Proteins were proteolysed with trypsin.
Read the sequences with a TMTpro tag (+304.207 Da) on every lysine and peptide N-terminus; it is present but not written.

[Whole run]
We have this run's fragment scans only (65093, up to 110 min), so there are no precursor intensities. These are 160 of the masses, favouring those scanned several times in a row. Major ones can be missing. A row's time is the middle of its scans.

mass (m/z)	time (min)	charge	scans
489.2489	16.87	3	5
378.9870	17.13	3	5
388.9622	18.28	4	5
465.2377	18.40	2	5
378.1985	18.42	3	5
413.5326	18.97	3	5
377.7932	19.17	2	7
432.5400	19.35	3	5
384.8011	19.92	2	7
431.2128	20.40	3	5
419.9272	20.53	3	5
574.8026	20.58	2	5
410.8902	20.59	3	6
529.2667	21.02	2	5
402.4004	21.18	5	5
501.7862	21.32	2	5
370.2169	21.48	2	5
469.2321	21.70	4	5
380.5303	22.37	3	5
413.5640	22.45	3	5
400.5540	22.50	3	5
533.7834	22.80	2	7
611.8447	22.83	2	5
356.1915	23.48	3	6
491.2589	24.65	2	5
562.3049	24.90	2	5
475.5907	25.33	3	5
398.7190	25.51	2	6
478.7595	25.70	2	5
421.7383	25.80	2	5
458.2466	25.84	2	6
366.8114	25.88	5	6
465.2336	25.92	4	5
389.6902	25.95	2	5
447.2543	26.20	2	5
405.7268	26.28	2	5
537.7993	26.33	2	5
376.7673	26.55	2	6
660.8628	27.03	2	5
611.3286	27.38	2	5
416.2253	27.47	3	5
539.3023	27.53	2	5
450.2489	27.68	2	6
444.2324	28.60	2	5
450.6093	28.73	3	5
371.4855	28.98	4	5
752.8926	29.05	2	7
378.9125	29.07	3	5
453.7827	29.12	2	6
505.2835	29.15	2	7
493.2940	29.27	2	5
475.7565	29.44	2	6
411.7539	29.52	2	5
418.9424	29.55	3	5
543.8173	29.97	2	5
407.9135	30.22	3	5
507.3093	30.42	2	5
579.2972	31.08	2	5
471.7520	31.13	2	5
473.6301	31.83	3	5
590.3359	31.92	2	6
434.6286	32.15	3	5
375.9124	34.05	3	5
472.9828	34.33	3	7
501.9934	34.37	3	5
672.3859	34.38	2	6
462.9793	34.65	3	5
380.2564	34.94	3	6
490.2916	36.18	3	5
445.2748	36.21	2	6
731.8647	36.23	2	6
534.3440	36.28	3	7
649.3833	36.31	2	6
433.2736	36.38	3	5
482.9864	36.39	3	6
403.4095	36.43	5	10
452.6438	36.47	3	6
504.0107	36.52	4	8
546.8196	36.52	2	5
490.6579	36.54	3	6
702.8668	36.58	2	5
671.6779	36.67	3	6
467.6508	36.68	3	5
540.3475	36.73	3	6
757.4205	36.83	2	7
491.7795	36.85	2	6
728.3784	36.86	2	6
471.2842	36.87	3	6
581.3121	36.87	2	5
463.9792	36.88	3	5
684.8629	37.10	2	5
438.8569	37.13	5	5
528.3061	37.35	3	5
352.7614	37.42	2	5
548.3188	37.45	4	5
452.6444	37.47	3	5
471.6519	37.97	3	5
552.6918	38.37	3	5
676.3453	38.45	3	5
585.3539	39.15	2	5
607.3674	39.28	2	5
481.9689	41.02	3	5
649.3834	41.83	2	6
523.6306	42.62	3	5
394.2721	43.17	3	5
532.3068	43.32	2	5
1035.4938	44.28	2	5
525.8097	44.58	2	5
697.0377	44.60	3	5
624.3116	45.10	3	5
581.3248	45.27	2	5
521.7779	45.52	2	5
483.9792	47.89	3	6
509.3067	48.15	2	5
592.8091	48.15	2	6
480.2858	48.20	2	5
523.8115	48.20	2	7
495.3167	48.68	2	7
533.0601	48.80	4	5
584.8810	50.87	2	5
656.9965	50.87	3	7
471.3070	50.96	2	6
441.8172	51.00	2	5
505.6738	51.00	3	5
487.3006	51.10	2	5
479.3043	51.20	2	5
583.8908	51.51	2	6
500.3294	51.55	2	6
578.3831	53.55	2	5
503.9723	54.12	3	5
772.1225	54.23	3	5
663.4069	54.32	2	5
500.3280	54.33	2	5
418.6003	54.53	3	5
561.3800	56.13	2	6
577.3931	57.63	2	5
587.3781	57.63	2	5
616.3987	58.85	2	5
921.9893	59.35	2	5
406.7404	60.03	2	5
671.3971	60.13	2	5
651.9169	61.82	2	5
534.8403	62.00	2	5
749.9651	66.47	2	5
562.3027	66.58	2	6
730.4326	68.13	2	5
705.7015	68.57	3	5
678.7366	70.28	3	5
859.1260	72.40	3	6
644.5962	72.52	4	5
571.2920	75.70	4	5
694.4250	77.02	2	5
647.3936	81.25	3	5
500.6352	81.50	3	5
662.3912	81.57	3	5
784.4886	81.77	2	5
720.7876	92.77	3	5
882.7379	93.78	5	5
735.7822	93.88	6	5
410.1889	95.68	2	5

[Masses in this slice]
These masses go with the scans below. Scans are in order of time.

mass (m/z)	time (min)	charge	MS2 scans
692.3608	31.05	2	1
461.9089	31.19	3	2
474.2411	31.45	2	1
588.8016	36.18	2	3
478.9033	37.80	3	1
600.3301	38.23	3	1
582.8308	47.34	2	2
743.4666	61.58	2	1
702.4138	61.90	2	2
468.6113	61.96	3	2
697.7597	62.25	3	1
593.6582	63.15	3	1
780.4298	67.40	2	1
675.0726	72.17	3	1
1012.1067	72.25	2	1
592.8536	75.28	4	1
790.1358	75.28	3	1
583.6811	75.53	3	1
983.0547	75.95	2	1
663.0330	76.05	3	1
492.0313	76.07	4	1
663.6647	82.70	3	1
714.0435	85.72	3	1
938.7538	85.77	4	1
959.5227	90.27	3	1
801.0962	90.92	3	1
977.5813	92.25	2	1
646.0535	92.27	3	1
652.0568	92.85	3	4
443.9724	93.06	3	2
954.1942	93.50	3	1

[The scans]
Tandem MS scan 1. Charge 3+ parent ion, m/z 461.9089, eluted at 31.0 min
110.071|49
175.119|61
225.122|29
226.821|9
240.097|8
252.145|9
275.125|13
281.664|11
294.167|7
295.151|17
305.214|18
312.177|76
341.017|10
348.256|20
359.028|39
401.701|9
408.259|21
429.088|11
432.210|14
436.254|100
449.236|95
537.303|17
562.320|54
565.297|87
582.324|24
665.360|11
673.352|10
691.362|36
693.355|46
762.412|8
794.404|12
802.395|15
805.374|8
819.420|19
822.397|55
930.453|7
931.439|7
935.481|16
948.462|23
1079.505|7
Peptide call: MEQELHHR
How sure: confident
Explained peaks:
436.254 → b1
449.236 → y3
565.297 → b2
312.177 → y2
175.119 → y1
822.397 → b4
562.320 → y4
110.071 → imm. H
693.355 → b3
691.362 → y5
225.122 → y3²⁺
948.462 → y7
408.259 → a1
819.420 → y6
305.214 → intact tag
537.303 → a2
295.151 → y2-NH3
935.481 → b5
802.395 → y6-NH3
432.210 → y3-NH3
275.125 → HH internal
794.404 → a4
665.360 → a3
281.664 → y4²⁺
673.352 → y5-H2O
401.701 → y6-NH3²⁺
805.374 → b4-NH3
294.167 → y2-H2O
931.439 → y7-NH3
930.453 → y7-H2O

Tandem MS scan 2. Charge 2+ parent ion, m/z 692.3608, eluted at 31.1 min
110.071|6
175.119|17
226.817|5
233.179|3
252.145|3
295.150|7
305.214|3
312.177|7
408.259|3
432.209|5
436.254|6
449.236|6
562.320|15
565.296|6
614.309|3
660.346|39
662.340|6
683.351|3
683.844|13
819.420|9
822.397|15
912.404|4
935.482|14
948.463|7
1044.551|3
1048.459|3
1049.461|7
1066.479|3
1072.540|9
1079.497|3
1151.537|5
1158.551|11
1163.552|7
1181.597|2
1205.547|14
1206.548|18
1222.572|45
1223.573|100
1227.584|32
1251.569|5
The same neutral mass as scan 1, at another charge and at about the same time. Shared peaks include that scan's b4, b5, y1, y2, y3, y4, y6 and y7.
Peptide call: MEQELHHR
How sure: confident
Explained peaks:
175.119 → y1
562.320 → y4
822.397 → b4
935.482 → b5
683.844 → precursor-NH3²⁺
819.420 → y6
1072.540 → b6
312.177 → y2
948.463 → y7
295.150 → y2-NH3
449.236 → y3
110.071 → imm. H
436.254 → b1
565.296 → b2
432.209 → y3-NH3
305.214 → intact tag
683.351 → precursor-H2O²⁺
1044.551 → a6
408.259 → a1

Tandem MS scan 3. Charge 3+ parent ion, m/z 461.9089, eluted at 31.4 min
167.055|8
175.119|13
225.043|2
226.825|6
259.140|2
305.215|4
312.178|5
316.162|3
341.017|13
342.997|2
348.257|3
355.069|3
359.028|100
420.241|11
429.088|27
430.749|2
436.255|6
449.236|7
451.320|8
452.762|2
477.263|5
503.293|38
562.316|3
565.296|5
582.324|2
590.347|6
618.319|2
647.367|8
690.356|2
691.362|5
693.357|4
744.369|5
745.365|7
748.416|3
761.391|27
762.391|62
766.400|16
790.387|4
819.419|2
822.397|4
Same precursor as scan 1 and at about the same time. Recurring here: that scan's b3, b4, y1, y2, y3, y4, y5 and y6.
Peptide call: MEQELHHR
How sure: probable
Explained peaks:
175.119 → y1
449.236 → y3
436.255 → b1
312.178 → y2
691.362 → y5
565.296 → b2
305.215 → intact tag
693.357 → b3
822.397 → b4
562.316 → y4
819.419 → y6

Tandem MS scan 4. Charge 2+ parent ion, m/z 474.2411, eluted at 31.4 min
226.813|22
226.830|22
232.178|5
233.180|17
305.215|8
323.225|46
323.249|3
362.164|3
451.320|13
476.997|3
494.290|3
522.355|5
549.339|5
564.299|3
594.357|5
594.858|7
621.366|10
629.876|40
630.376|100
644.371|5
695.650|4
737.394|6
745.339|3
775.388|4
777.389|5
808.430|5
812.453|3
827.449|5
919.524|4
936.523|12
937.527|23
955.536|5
Peptide call: unassigned

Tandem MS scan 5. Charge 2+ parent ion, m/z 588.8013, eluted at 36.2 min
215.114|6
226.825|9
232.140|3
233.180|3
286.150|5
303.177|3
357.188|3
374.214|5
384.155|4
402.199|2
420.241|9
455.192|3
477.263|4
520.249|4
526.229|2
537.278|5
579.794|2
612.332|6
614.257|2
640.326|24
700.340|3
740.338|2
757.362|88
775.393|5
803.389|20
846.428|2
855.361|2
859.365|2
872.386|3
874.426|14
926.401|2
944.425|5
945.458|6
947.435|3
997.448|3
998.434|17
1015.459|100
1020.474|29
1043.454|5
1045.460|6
Peptide call: DGYYAAGR
How sure: confident
Explained peaks:
757.362 → y7
640.326 → b3
803.389 → b4
874.426 → b5
420.241 → b1
945.458 → b6
215.114 → y2-NH3
612.332 → a3
286.150 → y3-NH3
374.214 → y4
775.393 → a4
537.278 → y5
384.155 → GYY internal
477.263 → b2
520.249 → y5-NH3
455.192 → GYYA internal
700.340 → y6
303.177 → y3
357.188 → y4-NH3
232.140 → y2
579.794 → precursor-H2O²⁺
740.338 → y7-NH3
846.428 → a5

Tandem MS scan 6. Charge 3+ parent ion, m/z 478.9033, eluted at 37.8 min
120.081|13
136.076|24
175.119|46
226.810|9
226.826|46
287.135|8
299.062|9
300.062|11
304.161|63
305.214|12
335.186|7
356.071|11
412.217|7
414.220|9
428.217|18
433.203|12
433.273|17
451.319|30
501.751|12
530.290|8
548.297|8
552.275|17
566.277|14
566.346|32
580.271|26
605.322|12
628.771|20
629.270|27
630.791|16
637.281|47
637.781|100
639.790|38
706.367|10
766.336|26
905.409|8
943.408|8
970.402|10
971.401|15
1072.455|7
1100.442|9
Peptide call: none found

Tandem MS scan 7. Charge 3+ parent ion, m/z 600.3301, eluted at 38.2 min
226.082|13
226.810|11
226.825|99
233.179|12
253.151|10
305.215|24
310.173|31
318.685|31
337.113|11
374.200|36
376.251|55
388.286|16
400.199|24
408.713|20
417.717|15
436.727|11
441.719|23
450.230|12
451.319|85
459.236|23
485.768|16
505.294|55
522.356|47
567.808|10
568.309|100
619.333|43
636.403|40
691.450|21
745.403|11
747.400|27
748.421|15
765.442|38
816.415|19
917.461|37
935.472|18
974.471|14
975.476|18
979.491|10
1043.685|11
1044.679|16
Peptide call: AENQSTVENAK
How sure: confident
Explained peaks:
451.319 → y1
505.294 → b2
376.251 → b1
522.356 → y2
619.333 → b3
636.403 → y3
765.442 → y4
917.461 → b6-H2O
747.400 → b4
305.215 → intact tag
816.415 → b5-H2O
935.472 → b6
748.421 → y4-NH3

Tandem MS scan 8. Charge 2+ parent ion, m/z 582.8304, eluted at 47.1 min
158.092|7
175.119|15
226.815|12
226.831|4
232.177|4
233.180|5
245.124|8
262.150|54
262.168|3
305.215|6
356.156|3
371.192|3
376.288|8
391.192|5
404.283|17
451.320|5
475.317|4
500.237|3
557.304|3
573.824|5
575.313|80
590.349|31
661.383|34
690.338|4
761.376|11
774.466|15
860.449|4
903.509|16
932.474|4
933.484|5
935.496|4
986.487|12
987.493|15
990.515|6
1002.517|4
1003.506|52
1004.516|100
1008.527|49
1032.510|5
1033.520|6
Peptide call: VADAIESR
How sure: confident
Explained peaks:
575.313 → y5
262.150 → y2
661.383 → b4
590.349 → b3
404.283 → b1
903.509 → b6
774.466 → b5
175.119 → y1
761.376 → y7
245.124 → y2-NH3
376.288 → a1
158.092 → y1-NH3
305.215 → intact tag
391.192 → y3
573.824 → precursor-H2O²⁺
475.317 → b2
690.338 → y6
371.192 → ADAI internal
557.304 → y5-H2O

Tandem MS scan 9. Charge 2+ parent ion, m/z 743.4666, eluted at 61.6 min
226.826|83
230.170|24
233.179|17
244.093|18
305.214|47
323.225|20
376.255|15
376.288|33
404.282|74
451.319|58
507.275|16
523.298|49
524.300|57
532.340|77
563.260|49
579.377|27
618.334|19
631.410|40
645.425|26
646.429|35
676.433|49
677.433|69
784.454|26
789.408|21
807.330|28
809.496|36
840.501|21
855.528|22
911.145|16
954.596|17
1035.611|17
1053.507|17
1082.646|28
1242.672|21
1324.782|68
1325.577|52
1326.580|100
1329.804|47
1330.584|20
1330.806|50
Peptide call: VQVIYQK
How sure: confident
Explained peaks:
532.340 → b2
404.282 → b1
451.319 → y1
305.214 → intact tag
631.410 → b3
376.288 → a1
1082.646 → y6
579.377 → y2
855.528 → y4
954.596 → y5
1035.611 → b6

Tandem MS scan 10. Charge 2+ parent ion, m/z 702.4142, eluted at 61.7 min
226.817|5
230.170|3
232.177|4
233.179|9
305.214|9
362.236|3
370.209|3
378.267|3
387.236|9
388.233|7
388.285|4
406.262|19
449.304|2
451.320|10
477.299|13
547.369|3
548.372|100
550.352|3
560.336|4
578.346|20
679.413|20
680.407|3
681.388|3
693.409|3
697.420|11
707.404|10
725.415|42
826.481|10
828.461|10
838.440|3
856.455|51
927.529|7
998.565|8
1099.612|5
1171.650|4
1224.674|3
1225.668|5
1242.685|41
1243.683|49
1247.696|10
Peptide call: TATFMPK
How sure: confident
Explained peaks:
548.372 → y2
856.455 → b5
725.415 → b4
679.413 → y3
578.346 → b3
406.262 → b1
477.299 → b2
697.420 → a4
451.320 → y1
826.481 → y4
707.404 → b4-H2O
828.461 → a5
305.214 → intact tag
998.565 → y6
927.529 → y5
560.336 → b3-H2O
693.409 → precursor-H2O²⁺
378.267 → a1
838.440 → b5-H2O
550.352 → a3
449.304 → a2

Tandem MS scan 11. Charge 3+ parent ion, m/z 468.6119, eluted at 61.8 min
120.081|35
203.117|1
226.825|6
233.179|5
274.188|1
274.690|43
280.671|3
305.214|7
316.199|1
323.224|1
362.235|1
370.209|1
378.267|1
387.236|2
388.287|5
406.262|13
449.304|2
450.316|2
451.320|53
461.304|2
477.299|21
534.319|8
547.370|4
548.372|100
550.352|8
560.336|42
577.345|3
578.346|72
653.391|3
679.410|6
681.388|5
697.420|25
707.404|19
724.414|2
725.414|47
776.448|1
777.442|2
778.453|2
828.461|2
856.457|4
The same neutral mass as scan 10, at another charge and at about the same time. Recurring here: that scan's b1, b2, b3, b4, b5, y1, y2 and y3.
Peptide call: TATFMPK
How sure: confident
Explained peaks:
548.372 → y2
578.346 → b3
451.320 → y1
725.414 → b4
274.690 → y2²⁺
560.336 → b3-H2O
120.081 → imm. F
697.420 → a4
477.299 → b2
707.404 → b4-H2O
406.262 → b1
550.352 → a3
305.214 → intact tag
679.410 → y3
856.457 → b5
449.304 → a2
828.461 → a5
378.267 → a1

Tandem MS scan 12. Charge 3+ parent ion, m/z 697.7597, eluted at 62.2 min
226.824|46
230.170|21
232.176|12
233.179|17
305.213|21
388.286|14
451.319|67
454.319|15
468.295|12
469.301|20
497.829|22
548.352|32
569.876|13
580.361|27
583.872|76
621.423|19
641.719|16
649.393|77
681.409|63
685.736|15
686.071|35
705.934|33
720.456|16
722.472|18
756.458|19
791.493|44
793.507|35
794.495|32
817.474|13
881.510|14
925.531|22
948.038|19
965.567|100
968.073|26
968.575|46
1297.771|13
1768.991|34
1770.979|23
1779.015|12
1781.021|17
Peptide call: KGLSTAMITEK
How sure: confident
Explained peaks:
649.393 → b7²⁺
583.872 → b6²⁺
451.319 → y1
681.409 → y3
705.934 → b8²⁺
794.495 → y4
548.352 → b5²⁺
580.361 → y2
925.531 → y5
497.829 → b4²⁺
305.213 → intact tag
756.458 → b9²⁺
454.319 → b3²⁺
1297.771 → b7

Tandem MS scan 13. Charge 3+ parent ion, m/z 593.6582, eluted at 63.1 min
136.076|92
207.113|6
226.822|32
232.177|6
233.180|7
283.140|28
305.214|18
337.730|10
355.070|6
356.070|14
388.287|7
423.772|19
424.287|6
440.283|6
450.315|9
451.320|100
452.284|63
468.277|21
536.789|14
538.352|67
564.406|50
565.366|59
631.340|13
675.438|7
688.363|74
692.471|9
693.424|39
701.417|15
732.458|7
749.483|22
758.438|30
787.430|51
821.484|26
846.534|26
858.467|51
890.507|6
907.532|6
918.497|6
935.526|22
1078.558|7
Peptide call: YYGVAYGYSK
How sure: confident
Explained peaks:
451.320 → y1
136.076 → imm. Y
688.363 → b3
538.352 → y2
858.467 → b5
787.430 → b4
758.438 → y4
468.277 → b1
305.214 → intact tag
701.417 → y3
631.340 → b2
1078.558 → b7
440.283 → a1
Probable co-eluting peptide: FIQQNPGQLK (3+), giving y2 564.406, b2 565.366, b3 693.424, y4 749.483, b4 821.484, y5 846.534, b5 935.526

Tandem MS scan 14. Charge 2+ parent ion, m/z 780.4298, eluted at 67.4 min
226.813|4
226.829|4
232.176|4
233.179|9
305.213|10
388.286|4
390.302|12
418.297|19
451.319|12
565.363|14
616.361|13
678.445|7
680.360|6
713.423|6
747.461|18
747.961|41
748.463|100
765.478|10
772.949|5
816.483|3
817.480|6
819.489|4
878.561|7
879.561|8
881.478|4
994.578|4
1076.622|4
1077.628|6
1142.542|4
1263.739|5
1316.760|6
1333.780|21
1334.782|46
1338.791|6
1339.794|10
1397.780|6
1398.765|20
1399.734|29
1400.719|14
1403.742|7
Peptide call: LYLNSFNQTR
How sure: possible
Explained peaks:
418.297 → b1
390.302 → a1
305.213 → intact tag
1142.542 → y9
Probable co-eluting peptide: LM(+15.99)DLSINK (2+), giving y1 451.319, y2 565.363, y3 678.445, b3 680.360, y4 765.478, y5 878.561

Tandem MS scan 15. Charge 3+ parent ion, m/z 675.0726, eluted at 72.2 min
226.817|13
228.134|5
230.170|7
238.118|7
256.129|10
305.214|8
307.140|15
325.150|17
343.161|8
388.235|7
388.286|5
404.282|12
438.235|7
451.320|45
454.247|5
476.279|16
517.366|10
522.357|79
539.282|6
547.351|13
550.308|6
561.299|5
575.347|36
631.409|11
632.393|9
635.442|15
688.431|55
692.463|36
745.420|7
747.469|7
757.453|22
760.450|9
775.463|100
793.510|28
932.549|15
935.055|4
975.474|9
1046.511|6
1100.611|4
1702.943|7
Peptide call: GNVLSPGTSLTGIAK
How sure: confident
Explained peaks:
775.463 → b5
522.357 → y2
688.431 → b4
451.320 → y1
575.347 → b3
692.463 → y4
793.510 → y5
757.453 → b5-H2O
476.279 → b2
635.442 → y3
547.351 → a3
256.129 → PGT internal
343.161 → SPGT internal
305.214 → intact tag
747.469 → a5
238.118 → PGT-H2O internal
Probable co-eluting peptide: VLNEM(+15.99)AADDALSEAVR (3+), giving b2 517.366, y5 561.299, b3 631.409, y7 745.420, b4 760.450, y9 975.474, y10 1046.511

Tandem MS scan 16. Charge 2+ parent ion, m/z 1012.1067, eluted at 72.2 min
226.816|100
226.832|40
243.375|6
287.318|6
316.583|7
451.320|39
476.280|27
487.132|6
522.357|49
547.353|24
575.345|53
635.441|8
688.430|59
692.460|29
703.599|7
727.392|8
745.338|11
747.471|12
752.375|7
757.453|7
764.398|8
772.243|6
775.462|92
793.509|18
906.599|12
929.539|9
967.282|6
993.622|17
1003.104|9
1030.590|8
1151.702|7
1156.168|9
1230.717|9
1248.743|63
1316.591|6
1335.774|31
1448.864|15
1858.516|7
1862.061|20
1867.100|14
The same neutral mass as scan 15, in a different charge state and at about the same time. Shared peaks include that scan's b3, b4, b5, y1, y2, y3, y4 and y5.
Peptide call: GNVLSPGTSLTGIAK
How sure: confident
Explained peaks:
775.462 → b5
1248.743 → y10
688.430 → b4
575.345 → b3
522.357 → y2
451.320 → y1
1335.774 → y11
692.460 → y4
476.280 → b2
547.353 → a3
793.509 → y5
993.622 → y7
1448.864 → y12
747.471 → a5
906.599 → y6
1230.717 → b10
929.539 → b7
1003.104 → precursor-H2O²⁺
635.441 → y3
1030.590 → b8
757.453 → b5-H2O
1151.702 → y9

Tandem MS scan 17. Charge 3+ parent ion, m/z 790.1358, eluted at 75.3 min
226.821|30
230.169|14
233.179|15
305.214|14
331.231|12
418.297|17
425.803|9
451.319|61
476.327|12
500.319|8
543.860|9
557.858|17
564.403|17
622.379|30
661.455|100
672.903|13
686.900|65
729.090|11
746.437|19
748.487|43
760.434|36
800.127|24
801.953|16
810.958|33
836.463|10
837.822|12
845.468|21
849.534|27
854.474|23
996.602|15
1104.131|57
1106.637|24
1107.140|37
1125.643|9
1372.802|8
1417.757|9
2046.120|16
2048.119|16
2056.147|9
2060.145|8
Peptide call: LKTYEEFTSPLK
How sure: confident
Explained peaks:
661.455 → y3
686.900 → b6²⁺
451.319 → y1
748.487 → y4
760.434 → b7²⁺
810.958 → b8²⁺
622.379 → b5²⁺
849.534 → y5
854.474 → b9²⁺
845.468 → b9-H2O²⁺
418.297 → b1
564.403 → y2
557.858 → b4²⁺
801.953 → b8-H2O²⁺
996.602 → y6
305.214 → intact tag
331.231 → y3²⁺
476.327 → b3²⁺
425.803 → b2²⁺
1417.757 → y9
1125.643 → y7
1372.802 → b6

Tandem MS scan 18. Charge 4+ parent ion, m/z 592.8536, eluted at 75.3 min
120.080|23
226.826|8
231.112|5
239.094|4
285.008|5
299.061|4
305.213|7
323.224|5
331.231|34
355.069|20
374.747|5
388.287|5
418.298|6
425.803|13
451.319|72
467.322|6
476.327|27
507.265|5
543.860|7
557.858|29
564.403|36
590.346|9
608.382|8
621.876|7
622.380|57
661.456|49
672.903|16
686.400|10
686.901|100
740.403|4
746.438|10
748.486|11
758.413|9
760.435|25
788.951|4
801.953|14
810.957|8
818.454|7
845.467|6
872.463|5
Same neutral mass as scan 17, at another charge and at about the same time. The peaks in common include that scan's b6²⁺, b7²⁺, b8²⁺, y1, y2, y3, y3²⁺ and y4.
Peptide call: LKTYEEFTSPLK
How sure: confident
Explained peaks:
686.901 → b6²⁺
451.319 → y1
622.380 → b5²⁺
661.456 → y3
564.403 → y2
331.231 → y3²⁺
557.858 → b4²⁺
476.327 → b3²⁺
760.435 → b7²⁺
120.080 → imm. F
801.953 → b8-H2O²⁺
425.803 → b2²⁺
748.486 → y4
810.957 → b8²⁺
305.213 → intact tag
418.298 → b1
467.322 → b3-H2O²⁺
845.467 → b9-H2O²⁺
374.747 → y4²⁺

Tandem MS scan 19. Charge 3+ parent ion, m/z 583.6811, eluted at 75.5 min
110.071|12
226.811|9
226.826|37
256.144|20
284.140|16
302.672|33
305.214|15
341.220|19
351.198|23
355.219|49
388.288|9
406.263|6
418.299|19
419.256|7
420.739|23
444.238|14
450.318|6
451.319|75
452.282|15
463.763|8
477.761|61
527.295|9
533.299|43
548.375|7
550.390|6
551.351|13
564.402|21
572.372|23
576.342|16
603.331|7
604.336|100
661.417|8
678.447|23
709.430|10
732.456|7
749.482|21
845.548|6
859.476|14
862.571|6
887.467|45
Peptide call: NNAPWLANIK
How sure: confident
Explained peaks:
604.336 → b3
451.319 → y1
887.467 → b5
533.299 → b2
678.447 → y3
749.482 → y4
564.402 → y2
256.144 → PW-CO internal
576.342 → a3
284.140 → PW internal
305.214 → intact tag
859.476 → a5
661.417 → y3-NH3
732.456 → y4-NH3
419.256 → b1
862.571 → y5

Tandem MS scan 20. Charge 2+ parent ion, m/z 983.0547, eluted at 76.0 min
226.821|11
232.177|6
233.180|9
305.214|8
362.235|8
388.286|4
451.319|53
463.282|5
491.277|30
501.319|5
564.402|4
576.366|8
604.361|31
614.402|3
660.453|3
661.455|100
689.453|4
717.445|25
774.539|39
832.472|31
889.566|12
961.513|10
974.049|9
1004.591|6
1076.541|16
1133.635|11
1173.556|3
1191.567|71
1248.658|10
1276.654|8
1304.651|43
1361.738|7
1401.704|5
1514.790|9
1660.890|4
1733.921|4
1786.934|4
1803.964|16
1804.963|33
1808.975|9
Peptide call: GEIIDEDDLPIK
How sure: confident
Explained peaks:
661.455 → y3
1191.567 → b8
451.319 → y1
1304.651 → b9
774.539 → y4
832.472 → b5
604.361 → b3
491.277 → b2
717.445 → b4
1076.541 → b7
889.566 → y5
1133.635 → y7
1248.658 → y8
961.513 → b6
974.049 → precursor-H2O²⁺
1514.790 → b11
362.235 → b1
305.214 → intact tag
1276.654 → a9
576.366 → a3
1361.738 → y9
1004.591 → y6
463.282 → a2
1401.704 → b10
564.402 → y2
689.453 → a4
1173.556 → b8-H2O

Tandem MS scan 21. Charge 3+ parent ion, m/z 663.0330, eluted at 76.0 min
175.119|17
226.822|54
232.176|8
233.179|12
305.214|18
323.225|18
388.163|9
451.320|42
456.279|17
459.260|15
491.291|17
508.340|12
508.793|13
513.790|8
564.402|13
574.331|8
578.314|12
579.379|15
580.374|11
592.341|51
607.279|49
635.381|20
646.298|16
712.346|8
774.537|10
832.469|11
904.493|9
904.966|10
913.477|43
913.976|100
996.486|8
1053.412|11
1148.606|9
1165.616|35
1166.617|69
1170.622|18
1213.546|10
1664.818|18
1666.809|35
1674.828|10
Peptide call: GEIIDEDDLPIK plus a sodium ion in place of a proton (+21.982 Da), site not determined
How sure: possible
Explained peaks:
451.320 → y1
305.214 → intact tag
456.279 → y5²⁺
564.402 → y2
578.314 → y7²⁺
832.469 → b5
774.537 → y4
1213.546 → b8
513.790 → y6²⁺

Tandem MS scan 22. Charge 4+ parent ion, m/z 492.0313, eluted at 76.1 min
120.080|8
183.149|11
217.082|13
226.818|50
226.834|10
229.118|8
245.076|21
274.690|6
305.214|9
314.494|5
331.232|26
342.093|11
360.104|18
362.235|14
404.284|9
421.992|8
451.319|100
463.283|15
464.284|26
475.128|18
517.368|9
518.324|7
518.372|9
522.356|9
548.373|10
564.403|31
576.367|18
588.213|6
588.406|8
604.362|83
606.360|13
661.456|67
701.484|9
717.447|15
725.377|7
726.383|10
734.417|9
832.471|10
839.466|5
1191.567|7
The same neutral mass as scan 20, in a different charge state and at about the same time. Shared peaks include that scan's b1, b3, b4, b5, b8, y1, y2 and y3.
Peptide call: GEIIDEDDLPIK
How sure: confident
Explained peaks:
451.319 → y1
604.362 → b3
661.456 → y3
564.403 → y2
331.232 → y3²⁺
245.076 → DE internal
360.104 → DED internal
475.128 → DEDD internal
576.367 → a3
717.447 → b4
463.283 → a2
362.235 → b1
217.082 → DE-CO internal
342.093 → DED-H2O internal
832.471 → b5
305.214 → intact tag
229.118 → ID internal
1191.567 → b8

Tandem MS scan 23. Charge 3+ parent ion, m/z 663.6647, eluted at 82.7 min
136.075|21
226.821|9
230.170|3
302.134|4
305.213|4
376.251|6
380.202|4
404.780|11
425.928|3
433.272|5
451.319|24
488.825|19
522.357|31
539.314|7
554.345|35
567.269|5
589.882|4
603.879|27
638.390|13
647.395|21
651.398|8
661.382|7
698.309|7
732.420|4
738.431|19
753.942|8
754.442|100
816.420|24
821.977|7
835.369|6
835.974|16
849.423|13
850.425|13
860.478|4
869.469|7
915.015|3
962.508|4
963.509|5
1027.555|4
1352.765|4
Peptide call: QLDAQFFHMGMGFR
How sure: probable
Explained peaks:
698.309 → y6
661.382 → b3
835.369 → y7
567.269 → y5
433.272 → b1
860.478 → b5
305.213 → intact tag
732.420 → b4

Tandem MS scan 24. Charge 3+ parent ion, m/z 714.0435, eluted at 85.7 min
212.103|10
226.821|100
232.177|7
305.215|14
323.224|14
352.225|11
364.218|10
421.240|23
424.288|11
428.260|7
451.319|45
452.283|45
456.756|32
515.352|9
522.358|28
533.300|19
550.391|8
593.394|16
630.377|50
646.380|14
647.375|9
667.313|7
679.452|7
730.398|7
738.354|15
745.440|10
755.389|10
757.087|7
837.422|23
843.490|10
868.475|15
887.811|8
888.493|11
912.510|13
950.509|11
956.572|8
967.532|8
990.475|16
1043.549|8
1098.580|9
Peptide call: PIDPNAMFLVATNNYR
How sure: confident
Explained peaks:
630.377 → b3
837.422 → y7
738.354 → y6
305.215 → intact tag
912.510 → b6
950.509 → y8
515.352 → b2
1043.549 → b7
667.313 → y5

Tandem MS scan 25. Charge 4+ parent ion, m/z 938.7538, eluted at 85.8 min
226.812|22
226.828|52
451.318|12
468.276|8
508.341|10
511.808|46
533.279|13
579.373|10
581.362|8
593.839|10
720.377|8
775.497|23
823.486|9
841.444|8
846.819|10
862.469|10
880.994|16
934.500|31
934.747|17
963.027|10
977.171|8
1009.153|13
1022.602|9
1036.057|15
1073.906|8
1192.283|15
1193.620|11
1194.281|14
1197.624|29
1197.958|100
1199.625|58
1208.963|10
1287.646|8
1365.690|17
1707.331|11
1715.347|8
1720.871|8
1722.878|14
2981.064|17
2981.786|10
Peptide call: YILESIRPEINQYFIESNTDGKPFNR
How sure: probable
Explained peaks:
511.808 → y6²⁺
934.500 → precursor-NH3⁴⁺
1365.690 → b20²⁺
934.747 → precursor-NH3⁴⁺ M+1
880.994 → b12²⁺
1036.057 → b14²⁺
533.279 → y4
1022.602 → y6
823.486 → b4
1073.906 → b22³⁺
581.362 → b2
720.377 → y10²⁺
977.171 → y22³⁺
468.276 → b1
841.444 → y12²⁺

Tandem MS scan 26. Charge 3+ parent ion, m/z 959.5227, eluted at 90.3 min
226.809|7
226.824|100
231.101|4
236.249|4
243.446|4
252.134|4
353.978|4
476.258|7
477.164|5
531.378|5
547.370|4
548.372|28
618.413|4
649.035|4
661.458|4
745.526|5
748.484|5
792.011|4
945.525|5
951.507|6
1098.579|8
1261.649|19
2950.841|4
Peptide call: LISAM(+15.99)DFYPTALDAADISIPK
How sure: probable
Explained peaks:
548.372 → y2
1261.649 → b8
1098.579 → b7
951.507 → b6
531.378 → b2
748.484 → y4
618.413 → b3
661.458 → y3

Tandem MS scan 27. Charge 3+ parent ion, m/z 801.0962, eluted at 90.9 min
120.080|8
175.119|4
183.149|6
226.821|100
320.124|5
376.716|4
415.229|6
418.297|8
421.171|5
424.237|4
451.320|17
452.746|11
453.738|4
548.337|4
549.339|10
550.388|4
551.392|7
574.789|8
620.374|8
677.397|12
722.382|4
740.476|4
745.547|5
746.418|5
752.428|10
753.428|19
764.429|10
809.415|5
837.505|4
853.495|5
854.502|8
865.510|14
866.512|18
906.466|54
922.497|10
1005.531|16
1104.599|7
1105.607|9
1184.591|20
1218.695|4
Peptide call: LMAGSTGFDLVVPSASFLER
How sure: confident
Explained peaks:
906.466 → y8
1184.591 → b9
1005.531 → y9
677.397 → b4
922.497 → b7
764.429 → b5
549.339 → b2
1105.607 → y10 M+1
418.297 → b1
120.080 → imm. F
620.374 → b3
1104.599 → y10
809.415 → y7
746.418 → b5-H2O
320.124 → GFD internal
421.171 → TGFD internal
453.738 → y8²⁺
175.119 → y1
722.382 → y6
Probable co-eluting peptide: TAAFGIPLIENIDSTVK (3+), giving y1 451.320, b3 548.337, y2 550.388, b5 752.428, y5 853.495, b6 865.510

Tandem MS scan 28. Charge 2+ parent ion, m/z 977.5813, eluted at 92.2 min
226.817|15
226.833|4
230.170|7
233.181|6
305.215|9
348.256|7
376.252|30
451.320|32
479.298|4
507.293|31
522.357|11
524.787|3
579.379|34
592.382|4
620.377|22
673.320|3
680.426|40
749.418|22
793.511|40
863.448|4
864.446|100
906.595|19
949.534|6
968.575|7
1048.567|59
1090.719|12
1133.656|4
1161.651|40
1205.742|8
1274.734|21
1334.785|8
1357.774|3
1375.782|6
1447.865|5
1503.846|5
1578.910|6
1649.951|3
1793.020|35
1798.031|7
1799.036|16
Peptide call: AMLEDIAILTGAK
How sure: confident
Explained peaks:
864.446 → b5
1048.567 → b7
1161.651 → b8
793.511 → y5
680.426 → y4
579.379 → y3
451.320 → y1
507.293 → b2
376.252 → b1
620.377 → b3
749.418 → b4
1274.734 → b9
906.595 → y6
1090.719 → y8
522.357 → y2
305.215 → intact tag
1334.785 → y10
1205.742 → y9
348.256 → a1
968.575 → precursor-H2O²⁺
1578.910 → y12
1375.782 → b10
1503.846 → b12
1447.865 → y11
592.382 → a3
479.298 → a2
1133.656 → a8
1357.774 → b10-H2O

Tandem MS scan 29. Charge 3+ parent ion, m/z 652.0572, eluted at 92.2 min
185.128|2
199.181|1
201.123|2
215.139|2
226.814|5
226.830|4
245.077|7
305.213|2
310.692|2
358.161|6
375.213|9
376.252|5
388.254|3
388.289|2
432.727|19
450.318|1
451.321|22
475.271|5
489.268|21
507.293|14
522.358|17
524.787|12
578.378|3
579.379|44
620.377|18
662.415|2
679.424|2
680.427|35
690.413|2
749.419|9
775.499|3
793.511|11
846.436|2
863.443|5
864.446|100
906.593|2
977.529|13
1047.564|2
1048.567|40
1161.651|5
Same neutral mass as scan 28, at another charge and at about the same time. Shared peaks include scan 28's b7, b8, y1, y2, y3, y4, y5 and y6.
Peptide call: AMLEDIAILTGAK
How sure: confident
Explained peaks:
864.446 → b5
579.379 → y3
1048.567 → b7
680.427 → y4
451.321 → y1
620.377 → b3
522.358 → y2
507.293 → b2
977.529 → b6
793.511 → y5
749.419 → b4
245.077 → ED internal
358.161 → LED internal
376.252 → b1
1161.651 → b8
775.499 → y5-H2O
388.254 → y5-H2O²⁺
215.139 → LT internal
906.593 → y6
662.415 → y4-H2O
846.436 → b5-H2O
305.213 → intact tag
185.128 → IA internal

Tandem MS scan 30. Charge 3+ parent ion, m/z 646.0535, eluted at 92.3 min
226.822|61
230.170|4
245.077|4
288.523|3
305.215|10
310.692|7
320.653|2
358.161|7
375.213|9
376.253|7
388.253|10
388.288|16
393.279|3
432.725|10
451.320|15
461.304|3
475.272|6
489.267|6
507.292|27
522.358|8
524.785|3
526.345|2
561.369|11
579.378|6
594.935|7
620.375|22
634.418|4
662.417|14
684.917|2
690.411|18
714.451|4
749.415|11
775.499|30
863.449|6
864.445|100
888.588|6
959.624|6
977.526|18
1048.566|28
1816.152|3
Compared with scan 28, the neutral mass is about 18.01 Da lighter. Recurring here: scan 28's b2, b3, b4, b5, b7, y1, y2 and y3. Moved by the same mass: scan 28's y4 to 662.417, y5 to 775.499, y6 to 888.588.
Peptide call: AMLEDIAILT(-18.01)GAK
How sure: probable
Explained peaks:
864.445 → b5
775.499 → y5
1048.566 → b7
507.292 → b2
620.375 → b3
977.526 → b6
451.320 → y1
662.417 → y4
749.415 → b4
561.369 → y3-H2O
305.215 → intact tag
388.253 → y5²⁺
522.358 → y2
376.253 → b1
358.161 → LED internal
959.624 → y7
888.588 → y6
579.378 → y3
245.077 → ED internal

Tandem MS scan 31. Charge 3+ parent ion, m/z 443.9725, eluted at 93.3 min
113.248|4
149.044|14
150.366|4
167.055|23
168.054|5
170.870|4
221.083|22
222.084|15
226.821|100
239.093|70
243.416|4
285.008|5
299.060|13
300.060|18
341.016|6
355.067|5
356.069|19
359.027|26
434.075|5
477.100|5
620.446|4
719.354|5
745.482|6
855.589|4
Peptide call: no confident match

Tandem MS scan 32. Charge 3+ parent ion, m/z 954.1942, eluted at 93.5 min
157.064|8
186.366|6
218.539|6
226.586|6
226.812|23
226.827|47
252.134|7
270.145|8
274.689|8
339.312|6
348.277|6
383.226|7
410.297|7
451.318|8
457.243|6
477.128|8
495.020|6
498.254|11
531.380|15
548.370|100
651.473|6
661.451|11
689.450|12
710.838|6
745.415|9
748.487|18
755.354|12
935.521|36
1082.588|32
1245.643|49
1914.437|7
Compared with scan 26, this peptide measures about 15.99 Da lighter. Recurring here: that scan's b2, y2, y3 and y4. Shifted by that mass: that scan's b6 to 935.521, b7 to 1082.588, b8 to 1245.643.
Peptide call: LISAMDFYPTALDAADISIPK
How sure: probable
Explained peaks:
548.370 → y2
1245.643 → b8
935.521 → b6
1082.588 → b7
748.487 → y4
531.380 → b2
689.450 → b4
661.451 → y3
498.254 → PTALD internal
270.145 → PTA internal
451.318 → y1
274.689 → y2²⁺
252.134 → PTA-H2O internal
383.226 → PTAL internal

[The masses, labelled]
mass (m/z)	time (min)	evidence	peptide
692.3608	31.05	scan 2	MEQELHHR
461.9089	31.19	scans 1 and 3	MEQELHHR
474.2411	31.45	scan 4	unlabelled
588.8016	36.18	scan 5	DGYYAAGR
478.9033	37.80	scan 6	unlabelled
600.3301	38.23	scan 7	AENQSTVENAK
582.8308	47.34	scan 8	VADAIESR
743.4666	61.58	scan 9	VQVIYQK
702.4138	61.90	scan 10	TATFMPK
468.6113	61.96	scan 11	TATFMPK
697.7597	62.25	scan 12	KGLSTAMITEK
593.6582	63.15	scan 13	YYGVAYGYSK
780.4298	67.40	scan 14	LYLNSFNQTR (uncertain)
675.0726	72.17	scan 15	GNVLSPGTSLTGIAK
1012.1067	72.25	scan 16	GNVLSPGTSLTGIAK
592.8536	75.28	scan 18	LKTYEEFTSPLK
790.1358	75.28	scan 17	LKTYEEFTSPLK
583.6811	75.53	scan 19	NNAPWLANIK
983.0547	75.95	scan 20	GEIIDEDDLPIK
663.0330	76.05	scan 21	GEIIDEDDLPIK and a sodium ion in place of a proton (+21.982 Da), position not fixed by the fragments (only a guess)
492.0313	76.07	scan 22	GEIIDEDDLPIK
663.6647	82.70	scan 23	QLDAQFFHMGMGFR
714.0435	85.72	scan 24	PIDPNAMFLVATNNYR
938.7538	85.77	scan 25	YILESIRPEINQYFIESNTDGKPFNR
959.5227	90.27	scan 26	LISAM(+15.99)DFYPTALDAADISIPK
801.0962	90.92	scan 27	LMAGSTGFDLVVPSASFLER
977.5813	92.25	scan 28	AMLEDIAILTGAK
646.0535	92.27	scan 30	AMLEDIAILT(-18.01)GAK
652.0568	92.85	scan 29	AMLEDIAILTGAK
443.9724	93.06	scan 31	unlabelled
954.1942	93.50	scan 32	LISAMDFYPTALDAADISIPK